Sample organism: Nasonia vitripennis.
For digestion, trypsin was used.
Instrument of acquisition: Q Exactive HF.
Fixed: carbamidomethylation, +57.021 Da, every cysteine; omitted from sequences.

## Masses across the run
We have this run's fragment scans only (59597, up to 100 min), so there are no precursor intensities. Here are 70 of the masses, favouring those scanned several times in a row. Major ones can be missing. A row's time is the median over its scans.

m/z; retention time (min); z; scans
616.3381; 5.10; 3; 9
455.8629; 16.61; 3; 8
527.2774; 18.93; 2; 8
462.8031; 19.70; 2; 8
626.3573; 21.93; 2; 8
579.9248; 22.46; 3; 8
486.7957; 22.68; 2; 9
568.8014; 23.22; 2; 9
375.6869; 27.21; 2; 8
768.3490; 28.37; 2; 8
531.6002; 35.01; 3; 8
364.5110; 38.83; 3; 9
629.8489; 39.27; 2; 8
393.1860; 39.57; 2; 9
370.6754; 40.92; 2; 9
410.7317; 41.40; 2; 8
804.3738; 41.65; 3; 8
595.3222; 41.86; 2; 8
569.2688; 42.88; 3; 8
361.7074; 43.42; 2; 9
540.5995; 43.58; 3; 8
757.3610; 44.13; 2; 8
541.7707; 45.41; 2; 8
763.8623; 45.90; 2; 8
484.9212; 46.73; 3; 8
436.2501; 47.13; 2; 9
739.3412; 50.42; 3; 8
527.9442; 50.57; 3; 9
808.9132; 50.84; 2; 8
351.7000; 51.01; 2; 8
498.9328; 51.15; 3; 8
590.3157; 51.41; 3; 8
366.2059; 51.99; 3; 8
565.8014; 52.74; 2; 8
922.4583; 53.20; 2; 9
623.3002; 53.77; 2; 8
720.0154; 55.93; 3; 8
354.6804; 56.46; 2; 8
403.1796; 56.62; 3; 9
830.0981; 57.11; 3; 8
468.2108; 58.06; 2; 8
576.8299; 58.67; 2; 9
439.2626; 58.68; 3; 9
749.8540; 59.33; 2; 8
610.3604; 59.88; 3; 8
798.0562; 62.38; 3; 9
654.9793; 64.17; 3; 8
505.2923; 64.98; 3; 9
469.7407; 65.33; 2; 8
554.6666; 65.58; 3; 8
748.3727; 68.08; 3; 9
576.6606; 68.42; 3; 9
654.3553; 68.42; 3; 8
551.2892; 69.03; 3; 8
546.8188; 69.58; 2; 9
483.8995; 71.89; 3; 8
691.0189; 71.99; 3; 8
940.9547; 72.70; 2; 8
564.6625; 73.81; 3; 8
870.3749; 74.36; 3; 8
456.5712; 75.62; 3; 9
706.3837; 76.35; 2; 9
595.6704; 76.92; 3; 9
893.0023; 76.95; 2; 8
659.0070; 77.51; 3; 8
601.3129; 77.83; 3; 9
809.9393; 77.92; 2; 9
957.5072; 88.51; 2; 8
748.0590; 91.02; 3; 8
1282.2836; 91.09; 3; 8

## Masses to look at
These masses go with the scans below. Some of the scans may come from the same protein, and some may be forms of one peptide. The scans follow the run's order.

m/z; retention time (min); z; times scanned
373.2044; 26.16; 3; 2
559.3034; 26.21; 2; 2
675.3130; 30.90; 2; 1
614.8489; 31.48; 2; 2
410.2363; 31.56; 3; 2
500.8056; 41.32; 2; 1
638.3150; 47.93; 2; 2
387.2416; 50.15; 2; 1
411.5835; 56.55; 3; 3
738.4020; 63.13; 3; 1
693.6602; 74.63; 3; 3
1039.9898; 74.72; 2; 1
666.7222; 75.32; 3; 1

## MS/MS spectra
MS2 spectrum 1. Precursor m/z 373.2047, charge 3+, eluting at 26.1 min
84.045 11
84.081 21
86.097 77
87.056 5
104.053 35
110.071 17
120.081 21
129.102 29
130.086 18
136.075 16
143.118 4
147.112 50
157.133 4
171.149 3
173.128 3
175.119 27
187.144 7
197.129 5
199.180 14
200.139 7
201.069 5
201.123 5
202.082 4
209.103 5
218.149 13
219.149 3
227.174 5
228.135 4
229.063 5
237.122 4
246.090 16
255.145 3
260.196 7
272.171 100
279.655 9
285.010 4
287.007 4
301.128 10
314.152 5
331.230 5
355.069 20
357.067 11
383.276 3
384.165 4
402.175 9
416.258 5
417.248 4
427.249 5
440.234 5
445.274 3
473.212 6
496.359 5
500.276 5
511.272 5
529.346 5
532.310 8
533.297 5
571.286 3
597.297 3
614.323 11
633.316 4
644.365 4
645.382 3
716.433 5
What it could be:
#1 TYHALSNLAK (near certain, 99%)
Source protein: PCI domain-containing protein (A0A7M6UV03)
Peak assignments: 147.11 [y1], 218.15 [y2], 331.23 [y3], 445.27 [y4], 532.31 [y5], 645.38 [y6], 716.43 [y7], 427.25 [y8^2+], 402.18 [b3], 473.21 [b4], 129.10 [y1-18], 130.09 [y1-17], 200.14 [y2-18], 201.12 [y2-17], 500.28 [y9-17^2+], 384.17 [b3-18], 237.12 [a2], 84.08 [Imm-K-17], 86.10 [Imm-L/I], 87.06 [Imm-N], 110.07 [Imm-H], 136.08 [Imm-Y]

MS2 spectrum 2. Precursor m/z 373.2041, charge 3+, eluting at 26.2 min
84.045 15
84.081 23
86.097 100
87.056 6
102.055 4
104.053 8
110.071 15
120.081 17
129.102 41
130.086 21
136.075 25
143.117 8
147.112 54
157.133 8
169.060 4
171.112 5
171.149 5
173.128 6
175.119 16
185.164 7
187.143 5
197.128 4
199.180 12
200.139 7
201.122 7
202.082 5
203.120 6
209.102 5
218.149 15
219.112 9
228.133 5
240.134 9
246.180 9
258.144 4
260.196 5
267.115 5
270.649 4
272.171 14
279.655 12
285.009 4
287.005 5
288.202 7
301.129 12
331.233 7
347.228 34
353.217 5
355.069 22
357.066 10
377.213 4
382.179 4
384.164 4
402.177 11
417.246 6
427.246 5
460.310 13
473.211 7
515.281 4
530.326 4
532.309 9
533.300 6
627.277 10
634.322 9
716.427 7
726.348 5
Same precursor as scan 1 and at about the same time. Shared peaks include that scan's b3, b4, y1, y2, y3, y5, y7 and y8^2+.
What it could be:
#1 TYHALSNLAK (near certain, 99%)
Source protein: PCI domain-containing protein (A0A7M6UV03)
Peak assignments: 147.11 [y1], 218.15 [y2], 331.23 [y3], 532.31 [y5], 716.43 [y7], 427.25 [y8^2+], 402.18 [b3], 473.21 [b4], 129.10 [y1-18], 130.09 [y1-17], 200.14 [y2-18], 201.12 [y2-17], 515.28 [y5-17], 258.14 [y5-17^2+], 384.16 [b3-18], 84.08 [Imm-K-17], 86.10 [Imm-L/I], 87.06 [Imm-N], 110.07 [Imm-H], 136.08 [Imm-Y]

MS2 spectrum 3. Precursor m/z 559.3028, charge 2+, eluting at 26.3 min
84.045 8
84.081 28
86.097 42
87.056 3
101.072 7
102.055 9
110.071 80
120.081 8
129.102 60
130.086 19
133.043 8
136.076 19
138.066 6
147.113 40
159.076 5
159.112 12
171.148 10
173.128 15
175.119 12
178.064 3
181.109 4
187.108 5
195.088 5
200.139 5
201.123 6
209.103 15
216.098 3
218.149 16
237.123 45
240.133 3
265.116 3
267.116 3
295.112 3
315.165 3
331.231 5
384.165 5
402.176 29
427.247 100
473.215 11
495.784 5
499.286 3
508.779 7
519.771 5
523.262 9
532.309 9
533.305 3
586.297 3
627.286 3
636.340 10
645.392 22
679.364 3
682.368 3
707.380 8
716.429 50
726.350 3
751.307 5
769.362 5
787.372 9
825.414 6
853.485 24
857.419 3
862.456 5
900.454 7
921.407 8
The same neutral mass as scan 2, at another charge and at about the same time. Recurring here: scan 2's b3, b4, y1, y2, y3, y5, y7 and y8^2+.
What it could be:
#1 TYHALSNLAK (near certain, 99%)
Source protein: PCI domain-containing protein (A0A7M6UV03)
Peak assignments: 147.11 [y1], 218.15 [y2], 331.23 [y3], 532.31 [y5], 645.39 [y6], 716.43 [y7], 853.49 [y8], 427.25 [y8^2+], 508.78 [y9^2+], 265.12 [b2], 402.18 [b3], 473.22 [b4], 586.30 [b5], 787.37 [b7], 900.45 [b8], 129.10 [y1-18], 130.09 [y1-17], 200.14 [y2-18], 201.12 [y2-17], 384.17 [b3-18], 769.36 [b7-18], 237.12 [a2], 181.11 [internal-HA-28], 209.10 [internal-HA], 315.17 [internal-LSN], 84.08 [Imm-K-17], 86.10 [Imm-L/I], 87.06 [Imm-N], 110.07 [Imm-H], 136.08 [Imm-Y]

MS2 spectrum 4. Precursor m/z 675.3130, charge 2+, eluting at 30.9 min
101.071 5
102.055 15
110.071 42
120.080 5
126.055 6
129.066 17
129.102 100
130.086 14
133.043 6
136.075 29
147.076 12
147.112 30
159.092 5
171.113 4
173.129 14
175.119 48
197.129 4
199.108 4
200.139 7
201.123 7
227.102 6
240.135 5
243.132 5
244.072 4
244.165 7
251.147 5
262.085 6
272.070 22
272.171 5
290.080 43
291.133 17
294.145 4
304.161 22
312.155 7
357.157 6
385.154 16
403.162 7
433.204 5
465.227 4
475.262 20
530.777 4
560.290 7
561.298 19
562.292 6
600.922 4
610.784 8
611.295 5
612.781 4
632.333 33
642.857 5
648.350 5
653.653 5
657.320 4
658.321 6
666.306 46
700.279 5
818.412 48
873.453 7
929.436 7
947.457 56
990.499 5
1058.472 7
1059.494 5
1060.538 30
What it could be:
#1 ECIEWAKEER (near certain, 99%)
Source protein: PCI domain-containing protein (A0A7M6UV03)
Peak assignments: 175.12 [y1], 304.16 [y2], 433.20 [y3], 561.30 [y4], 632.33 [y5], 818.41 [y6], 947.46 [y7], 1060.54 [y8], 530.78 [y8^2+], 610.78 [y9^2+], 290.08 [b2], 403.16 [b3], 929.44 [y7-18], 465.23 [y7-18^2+], 272.07 [b2-18], 385.15 [b3-18], 700.28 [b5-18], 102.06 [a1], 262.09 [a2], 666.31 [parent-18^2+], 200.14 [internal-AK], 243.13 [internal-IE], 133.04 [Imm-C(cam)], 159.09 [Imm-W]

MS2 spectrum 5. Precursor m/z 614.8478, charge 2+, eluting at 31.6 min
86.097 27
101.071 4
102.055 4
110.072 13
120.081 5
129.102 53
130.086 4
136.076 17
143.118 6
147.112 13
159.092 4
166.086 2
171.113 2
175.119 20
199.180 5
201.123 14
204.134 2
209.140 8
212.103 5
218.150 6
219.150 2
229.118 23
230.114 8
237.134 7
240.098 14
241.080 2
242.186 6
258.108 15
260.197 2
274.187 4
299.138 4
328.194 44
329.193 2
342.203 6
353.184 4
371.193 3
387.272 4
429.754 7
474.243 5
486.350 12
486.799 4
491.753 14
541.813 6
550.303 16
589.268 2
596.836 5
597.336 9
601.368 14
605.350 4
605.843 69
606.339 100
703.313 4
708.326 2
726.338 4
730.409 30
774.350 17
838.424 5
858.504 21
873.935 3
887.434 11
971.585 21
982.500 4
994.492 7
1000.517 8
What it could be:
#1 QELKEDVIVR (near certain, 99%)
Source protein: PCI domain-containing protein (A0A7M6UV03)
Peak assignments: 175.12 [y1], 274.19 [y2], 387.27 [y3], 601.37 [y5], 730.41 [y6], 858.50 [y7], 429.75 [y7^2+], 971.59 [y8], 258.11 [b2], 371.19 [b3], 541.81 [y9-18^2+], 240.10 [b2-18], 241.08 [b2-17], 353.18 [b3-18], 101.07 [a1], 230.11 [a2], 605.84 [parent-18^2+], 606.34 [parent-17^2+], 242.19 [internal-LK], 86.10 [Imm-L/I], 102.06 [Imm-E]

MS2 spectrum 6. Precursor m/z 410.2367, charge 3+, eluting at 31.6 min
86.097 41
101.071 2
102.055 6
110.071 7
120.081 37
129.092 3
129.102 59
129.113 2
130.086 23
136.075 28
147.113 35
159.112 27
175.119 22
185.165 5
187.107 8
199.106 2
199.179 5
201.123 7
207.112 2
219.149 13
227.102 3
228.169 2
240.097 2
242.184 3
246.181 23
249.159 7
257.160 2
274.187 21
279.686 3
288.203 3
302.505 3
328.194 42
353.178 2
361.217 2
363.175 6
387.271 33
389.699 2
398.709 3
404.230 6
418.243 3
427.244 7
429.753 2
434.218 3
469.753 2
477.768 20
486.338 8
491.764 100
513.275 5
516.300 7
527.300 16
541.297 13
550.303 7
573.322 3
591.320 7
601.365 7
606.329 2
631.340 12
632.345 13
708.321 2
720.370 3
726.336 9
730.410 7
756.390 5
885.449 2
Same neutral mass as scan 5, at another charge and at about the same time. The peaks in common include scan 5's y1, y2, y3, y5, y6 and y7^2+.
What it could be:
#1 QELKEDVIVR (near certain, 99%)
Source protein: PCI domain-containing protein (A0A7M6UV03)
Peak assignments: 175.12 [y1], 274.19 [y2], 387.27 [y3], 486.34 [y4], 601.37 [y5], 730.41 [y6], 429.75 [y7^2+], 257.16 [y2-17], 240.10 [b2-18], 353.18 [b3-18], 726.34 [b6-17], 363.18 [b6-18^2+], 101.07 [a1], 404.23 [parent-18^3+], 86.10 [Imm-L/I], 102.06 [Imm-E], 129.11 [Imm-R]

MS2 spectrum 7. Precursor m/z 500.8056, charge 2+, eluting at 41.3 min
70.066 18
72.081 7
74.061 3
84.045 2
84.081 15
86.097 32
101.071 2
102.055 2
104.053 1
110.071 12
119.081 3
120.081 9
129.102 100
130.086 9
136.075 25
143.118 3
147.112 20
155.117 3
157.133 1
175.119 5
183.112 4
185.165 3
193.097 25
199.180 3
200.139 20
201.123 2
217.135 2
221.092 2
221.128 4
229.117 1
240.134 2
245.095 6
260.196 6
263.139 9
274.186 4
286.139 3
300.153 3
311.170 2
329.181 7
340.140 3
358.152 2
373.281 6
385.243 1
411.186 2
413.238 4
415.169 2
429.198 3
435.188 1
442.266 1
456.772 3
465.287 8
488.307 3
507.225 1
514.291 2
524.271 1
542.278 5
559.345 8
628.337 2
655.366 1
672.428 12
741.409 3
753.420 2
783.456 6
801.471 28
What it could be:
#1 AKELADLIK (near certain, 99%)
Source protein: PCI domain-containing protein (A0A7M6UV03)
Peak assignments: 147.11 [y1], 260.20 [y2], 373.28 [y3], 488.31 [y4], 559.35 [y5], 672.43 [y6], 801.47 [y7], 465.29 [y8^2+], 200.14 [b2], 329.18 [b3], 442.27 [b4], 741.41 [b7], 129.10 [y1-18], 130.09 [y1-17], 783.46 [y7-18], 456.77 [y8-17^2+], 183.11 [b2-17], 311.17 [b3-18], 300.15 [internal-LAD], 413.24 [internal-LADL], 429.20 [internal-ELAD], 84.05 [Imm-E-18], 84.08 [Imm-K-17], 86.10 [Imm-L/I], 102.06 [Imm-E]

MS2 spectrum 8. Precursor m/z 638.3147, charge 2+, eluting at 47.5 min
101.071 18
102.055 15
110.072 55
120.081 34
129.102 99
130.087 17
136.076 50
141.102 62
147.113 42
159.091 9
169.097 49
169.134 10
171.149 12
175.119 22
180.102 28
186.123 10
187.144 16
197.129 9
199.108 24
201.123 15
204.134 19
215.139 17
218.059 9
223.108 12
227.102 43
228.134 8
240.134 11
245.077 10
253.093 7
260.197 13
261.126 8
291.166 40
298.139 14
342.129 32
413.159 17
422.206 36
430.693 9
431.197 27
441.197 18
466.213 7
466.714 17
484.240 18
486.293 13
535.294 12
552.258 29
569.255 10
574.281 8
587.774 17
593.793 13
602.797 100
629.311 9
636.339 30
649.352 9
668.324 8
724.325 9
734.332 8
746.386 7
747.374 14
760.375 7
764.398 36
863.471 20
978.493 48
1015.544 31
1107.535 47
What it could be:
#1 APEDVQTIMSGK (near certain, 99%)
Source protein: PCI domain-containing protein (A0A7M6UV03)
Peak assignments: 147.11 [y1], 204.13 [y2], 291.17 [y3], 422.21 [y4], 535.29 [y5], 636.34 [y6], 764.40 [y7], 863.47 [y8], 978.49 [y9], 1107.54 [y10], 602.80 [y11^2+], 169.10 [b2], 298.14 [b3], 129.10 [y1-18], 130.09 [y1-17], 186.12 [y2-18], 746.39 [y7-18], 747.37 [y7-17], 593.79 [y11-18^2+], 141.10 [a2], 629.31 [parent-18^2+], 187.14 [internal-TI-28], 197.13 [internal-TI-18], 199.11 [internal-PE-28], 215.14 [internal-TI], 227.10 [internal-PE], 228.13 [internal-VQ], 245.08 [internal-ED], 342.13 [internal-PED], 441.20 [internal-PEDV], 569.26 [internal-PEDVQ], 101.07 [Imm-Q], 102.06 [Imm-E]

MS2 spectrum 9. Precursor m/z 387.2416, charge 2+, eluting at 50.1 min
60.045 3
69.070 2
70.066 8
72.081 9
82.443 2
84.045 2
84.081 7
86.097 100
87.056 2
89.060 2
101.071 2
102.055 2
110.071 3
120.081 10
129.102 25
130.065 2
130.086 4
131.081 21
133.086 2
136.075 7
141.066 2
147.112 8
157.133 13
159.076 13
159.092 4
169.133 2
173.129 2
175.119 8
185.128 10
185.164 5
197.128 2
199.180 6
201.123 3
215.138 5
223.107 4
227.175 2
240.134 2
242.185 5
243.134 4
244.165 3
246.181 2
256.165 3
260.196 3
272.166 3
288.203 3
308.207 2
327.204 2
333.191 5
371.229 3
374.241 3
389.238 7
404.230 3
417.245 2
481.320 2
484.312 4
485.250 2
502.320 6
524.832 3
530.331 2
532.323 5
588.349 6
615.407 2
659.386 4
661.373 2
What it could be:
#1 SALLKEL (very likely, 95%)
Source protein: PCI domain-containing protein (A0A7M6UV03)
Peak assignments: 389.24 [y3], 502.32 [y4], 615.41 [y5], 308.21 [y5^2+], 159.08 [b2], 243.13 [y2-18], 371.23 [y3-18], 484.31 [y4-18], 141.07 [b2-18], 60.05 [a1], 131.08 [a2], 244.17 [a3], 157.13 [internal-AL-28], 185.13 [internal-AL], 199.18 [internal-LL-28], 227.18 [internal-LL], 242.19 [internal-LK], 84.05 [Imm-E-18], 84.08 [Imm-K-17], 86.10 [Imm-L/I], 102.06 [Imm-E]

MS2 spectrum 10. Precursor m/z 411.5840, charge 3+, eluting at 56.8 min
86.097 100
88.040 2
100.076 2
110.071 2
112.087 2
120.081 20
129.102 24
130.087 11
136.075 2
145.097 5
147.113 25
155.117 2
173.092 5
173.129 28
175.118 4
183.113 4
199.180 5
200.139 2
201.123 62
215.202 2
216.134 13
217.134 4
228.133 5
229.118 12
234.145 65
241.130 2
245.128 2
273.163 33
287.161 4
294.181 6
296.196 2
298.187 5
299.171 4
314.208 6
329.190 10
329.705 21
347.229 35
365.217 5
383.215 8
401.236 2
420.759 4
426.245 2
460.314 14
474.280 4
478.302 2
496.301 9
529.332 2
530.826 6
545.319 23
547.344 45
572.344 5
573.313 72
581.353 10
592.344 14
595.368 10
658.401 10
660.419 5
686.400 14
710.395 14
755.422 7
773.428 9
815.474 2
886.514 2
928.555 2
What it could be:
#1 ATRPFLSLISK (near certain, 99%)
Source protein: PCI domain-containing protein (A0A7M6UV03)
Peak assignments: 147.11 [y1], 234.15 [y2], 347.23 [y3], 460.31 [y4], 547.34 [y5], 530.83 [y9^2+], 581.35 [y10^2+], 173.09 [b2], 329.19 [b3], 426.25 [b4], 573.31 [b5], 287.16 [b5^2+], 686.40 [b6], 773.43 [b7], 886.51 [b8], 129.10 [y1-18], 130.09 [y1-17], 216.13 [y2-18], 529.33 [y5-18], 572.34 [y10-18^2+], 755.42 [b7-18], 145.10 [a2], 545.32 [a5], 658.40 [a6], 173.13 [internal-LS-28], 183.11 [internal-LS-18], 201.12 [internal-LS], 217.13 [internal-PF-28], 245.13 [internal-PF], 296.20 [internal-LSL-18], 314.21 [internal-LSL], 401.24 [internal-SLIS], 86.10 [Imm-L/I], 112.09 [Imm-R-17], 120.08 [Imm-F]

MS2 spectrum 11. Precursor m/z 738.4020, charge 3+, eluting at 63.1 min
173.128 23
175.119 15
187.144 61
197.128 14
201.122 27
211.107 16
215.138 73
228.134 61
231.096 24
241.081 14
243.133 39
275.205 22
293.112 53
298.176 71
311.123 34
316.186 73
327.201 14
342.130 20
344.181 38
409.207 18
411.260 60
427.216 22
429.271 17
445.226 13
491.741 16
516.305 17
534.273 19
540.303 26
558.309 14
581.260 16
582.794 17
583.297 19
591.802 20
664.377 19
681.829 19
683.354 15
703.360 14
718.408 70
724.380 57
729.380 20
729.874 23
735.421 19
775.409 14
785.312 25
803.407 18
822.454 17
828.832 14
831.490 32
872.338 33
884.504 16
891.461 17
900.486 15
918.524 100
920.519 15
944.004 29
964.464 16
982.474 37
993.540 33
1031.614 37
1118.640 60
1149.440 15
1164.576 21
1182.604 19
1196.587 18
What it could be:
#1 VQVSHIASCISLSISQVEKK (near certain, 99%)
Source protein: PCI domain-containing protein (A0A7M6UV03)
Peak assignments: 275.21 [y2], 316.19 [y5^2+], 718.41 [y6], 831.49 [y7], 918.52 [y8], 1031.61 [y9], 516.31 [y9^2+], 1118.64 [y10], 775.41 [y14^2+], 900.49 [y16^2+], 944.00 [y17^2+], 993.54 [y18^2+], 228.13 [b2], 327.20 [b3], 664.38 [b6], 735.42 [b7], 822.45 [b8], 982.47 [b9], 491.74 [b9^2+], 1182.60 [b11], 591.80 [b11^2+], 211.11 [b2-17], 534.27 [b5-17], 964.46 [b9-18], 1164.58 [b11-18], 582.79 [b11-18^2+], 583.30 [b11-17^2+], 683.35 [b13-17^2+], 173.13 [internal-IS-28], 201.12 [internal-IS]

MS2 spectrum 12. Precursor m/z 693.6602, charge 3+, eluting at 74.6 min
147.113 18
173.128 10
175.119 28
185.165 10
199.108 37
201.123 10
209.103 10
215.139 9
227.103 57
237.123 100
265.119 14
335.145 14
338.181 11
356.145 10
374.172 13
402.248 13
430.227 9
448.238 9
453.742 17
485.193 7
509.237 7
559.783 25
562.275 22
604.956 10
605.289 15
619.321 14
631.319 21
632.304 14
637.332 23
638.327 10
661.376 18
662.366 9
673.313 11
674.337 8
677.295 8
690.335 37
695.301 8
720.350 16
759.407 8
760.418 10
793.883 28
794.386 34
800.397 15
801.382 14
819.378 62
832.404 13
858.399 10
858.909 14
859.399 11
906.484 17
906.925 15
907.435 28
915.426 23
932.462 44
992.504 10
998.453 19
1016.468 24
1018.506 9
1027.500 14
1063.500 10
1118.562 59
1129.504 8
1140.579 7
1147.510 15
What it could be:
#1 AHLDSLYDTMLEQNLCR (near certain, 99%)
Source protein: PCI domain-containing protein (A0A7M6UV03)
Peak assignments: 175.12 [y1], 335.15 [y2], 448.24 [y3], 562.28 [y4], 690.34 [y5], 819.38 [y6], 932.46 [y7], 1063.50 [y8], 209.10 [b2], 637.33 [b6], 800.40 [b7], 915.43 [b8], 1016.47 [b9], 1147.51 [b10], 673.31 [y5-17], 619.32 [b6-18], 998.45 [b9-18], 1129.50 [b10-18], 374.17 [internal-MLE]
Another precursor seems to contribute: TYPEFSSFPDFKNDLNR, 3+, precursor 692.99. Ions: 265.12 [b2], 402.25 [y3], 631.32 [y5], 759.41 [y6], 906.48 [y7], 1118.56 [y9]

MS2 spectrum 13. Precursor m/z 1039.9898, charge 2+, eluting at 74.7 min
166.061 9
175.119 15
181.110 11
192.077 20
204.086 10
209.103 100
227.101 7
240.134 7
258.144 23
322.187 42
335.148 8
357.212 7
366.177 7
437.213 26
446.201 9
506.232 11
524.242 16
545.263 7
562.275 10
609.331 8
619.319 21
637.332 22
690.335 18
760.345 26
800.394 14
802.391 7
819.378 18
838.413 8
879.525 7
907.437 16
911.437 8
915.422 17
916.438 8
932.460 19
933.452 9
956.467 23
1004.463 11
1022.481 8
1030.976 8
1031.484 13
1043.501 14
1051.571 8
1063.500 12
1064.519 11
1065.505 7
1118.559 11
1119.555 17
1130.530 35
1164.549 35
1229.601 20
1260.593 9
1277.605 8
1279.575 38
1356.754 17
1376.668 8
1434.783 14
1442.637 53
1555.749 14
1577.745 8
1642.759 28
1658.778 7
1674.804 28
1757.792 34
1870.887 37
Same neutral mass as scan 12, in a different charge state and at about the same time. The peaks in common include scan 12's b8, y1, y2, y4, y5, y6, y7 and y8.
What it could be:
#1 AHLDSLYDTMLEQNLCR (near certain, 99%)
Source protein: PCI domain-containing protein (A0A7M6UV03)
Peak assignments: 175.12 [y1], 335.15 [y2], 562.28 [y4], 690.34 [y5], 819.38 [y6], 932.46 [y7], 1063.50 [y8], 1164.55 [y9], 1279.58 [y10], 1442.64 [y11], 1642.76 [y13], 1757.79 [y14], 1004.46 [y16^2+], 209.10 [b2], 322.19 [b3], 437.21 [b4], 524.24 [b5], 637.33 [b6], 800.39 [b7], 915.42 [b8], 1260.59 [b11], 506.23 [b5-18], 619.32 [b6-18], 181.11 [a2], 609.33 [a6], 1030.98 [parent-18^2+], 366.18 [internal-HLD], 1031.48 [parent-18^2+ M+1]

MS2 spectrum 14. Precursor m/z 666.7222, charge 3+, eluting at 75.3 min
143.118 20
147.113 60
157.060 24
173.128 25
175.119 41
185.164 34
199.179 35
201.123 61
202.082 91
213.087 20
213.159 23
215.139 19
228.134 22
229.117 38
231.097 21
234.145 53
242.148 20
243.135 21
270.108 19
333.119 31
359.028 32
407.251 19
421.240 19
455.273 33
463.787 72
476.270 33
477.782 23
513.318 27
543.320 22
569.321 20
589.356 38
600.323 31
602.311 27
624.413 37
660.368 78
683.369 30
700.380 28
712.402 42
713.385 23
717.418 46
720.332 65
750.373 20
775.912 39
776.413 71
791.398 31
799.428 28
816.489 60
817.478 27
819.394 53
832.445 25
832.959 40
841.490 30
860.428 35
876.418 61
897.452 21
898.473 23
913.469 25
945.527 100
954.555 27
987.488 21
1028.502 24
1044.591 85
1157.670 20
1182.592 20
What it could be:
#1 KLDDKQLLVEVQLLESK (near certain, 99%)
Source protein: PCI domain-containing protein (A0A7M6UV03)
Peak assignments: 147.11 [y1], 234.15 [y2], 476.27 [y4], 589.36 [y5], 717.42 [y6], 816.49 [y7], 945.53 [y8], 1044.59 [y9], 1157.67 [y10], 600.32 [b5], 841.49 [b7], 421.24 [b7^2+], 954.56 [b8], 477.78 [b8^2+], 700.38 [y6-17]

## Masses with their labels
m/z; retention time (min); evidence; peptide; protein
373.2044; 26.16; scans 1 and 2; TYHALSNLAK; PCI domain-containing protein (A0A7M6UV03)
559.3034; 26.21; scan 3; TYHALSNLAK; PCI domain-containing protein (A0A7M6UV03)
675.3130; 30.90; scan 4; ECIEWAKEER; PCI domain-containing protein (A0A7M6UV03)
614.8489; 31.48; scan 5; QELKEDVIVR; PCI domain-containing protein (A0A7M6UV03)
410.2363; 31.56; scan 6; QELKEDVIVR; PCI domain-containing protein (A0A7M6UV03)
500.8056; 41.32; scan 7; AKELADLIK; PCI domain-containing protein (A0A7M6UV03)
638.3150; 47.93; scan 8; APEDVQTIMSGK; PCI domain-containing protein (A0A7M6UV03)
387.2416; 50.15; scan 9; SALLKEL; PCI domain-containing protein (A0A7M6UV03)
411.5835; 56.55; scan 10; ATRPFLSLISK; PCI domain-containing protein (A0A7M6UV03)
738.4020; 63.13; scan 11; VQVSHIASCISLSISQVEKK; PCI domain-containing protein (A0A7M6UV03)
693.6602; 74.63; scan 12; AHLDSLYDTMLEQNLCR; PCI domain-containing protein (A0A7M6UV03)
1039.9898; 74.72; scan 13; AHLDSLYDTMLEQNLCR; PCI domain-containing protein (A0A7M6UV03)
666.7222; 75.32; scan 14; KLDDKQLLVEVQLLESK; PCI domain-containing protein (A0A7M6UV03)

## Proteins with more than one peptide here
- Scans 1, 2, 3, 4, 5, 6, 7, 8, 9, 10, 11, 12, 13 and 14: 10 peptides of PCI domain-containing protein (A0A7M6UV03). These scans cover residues 64-83, 113-122, 152-158, 160-186, 264-275, 312-338 and 346-365 of its 423 residues.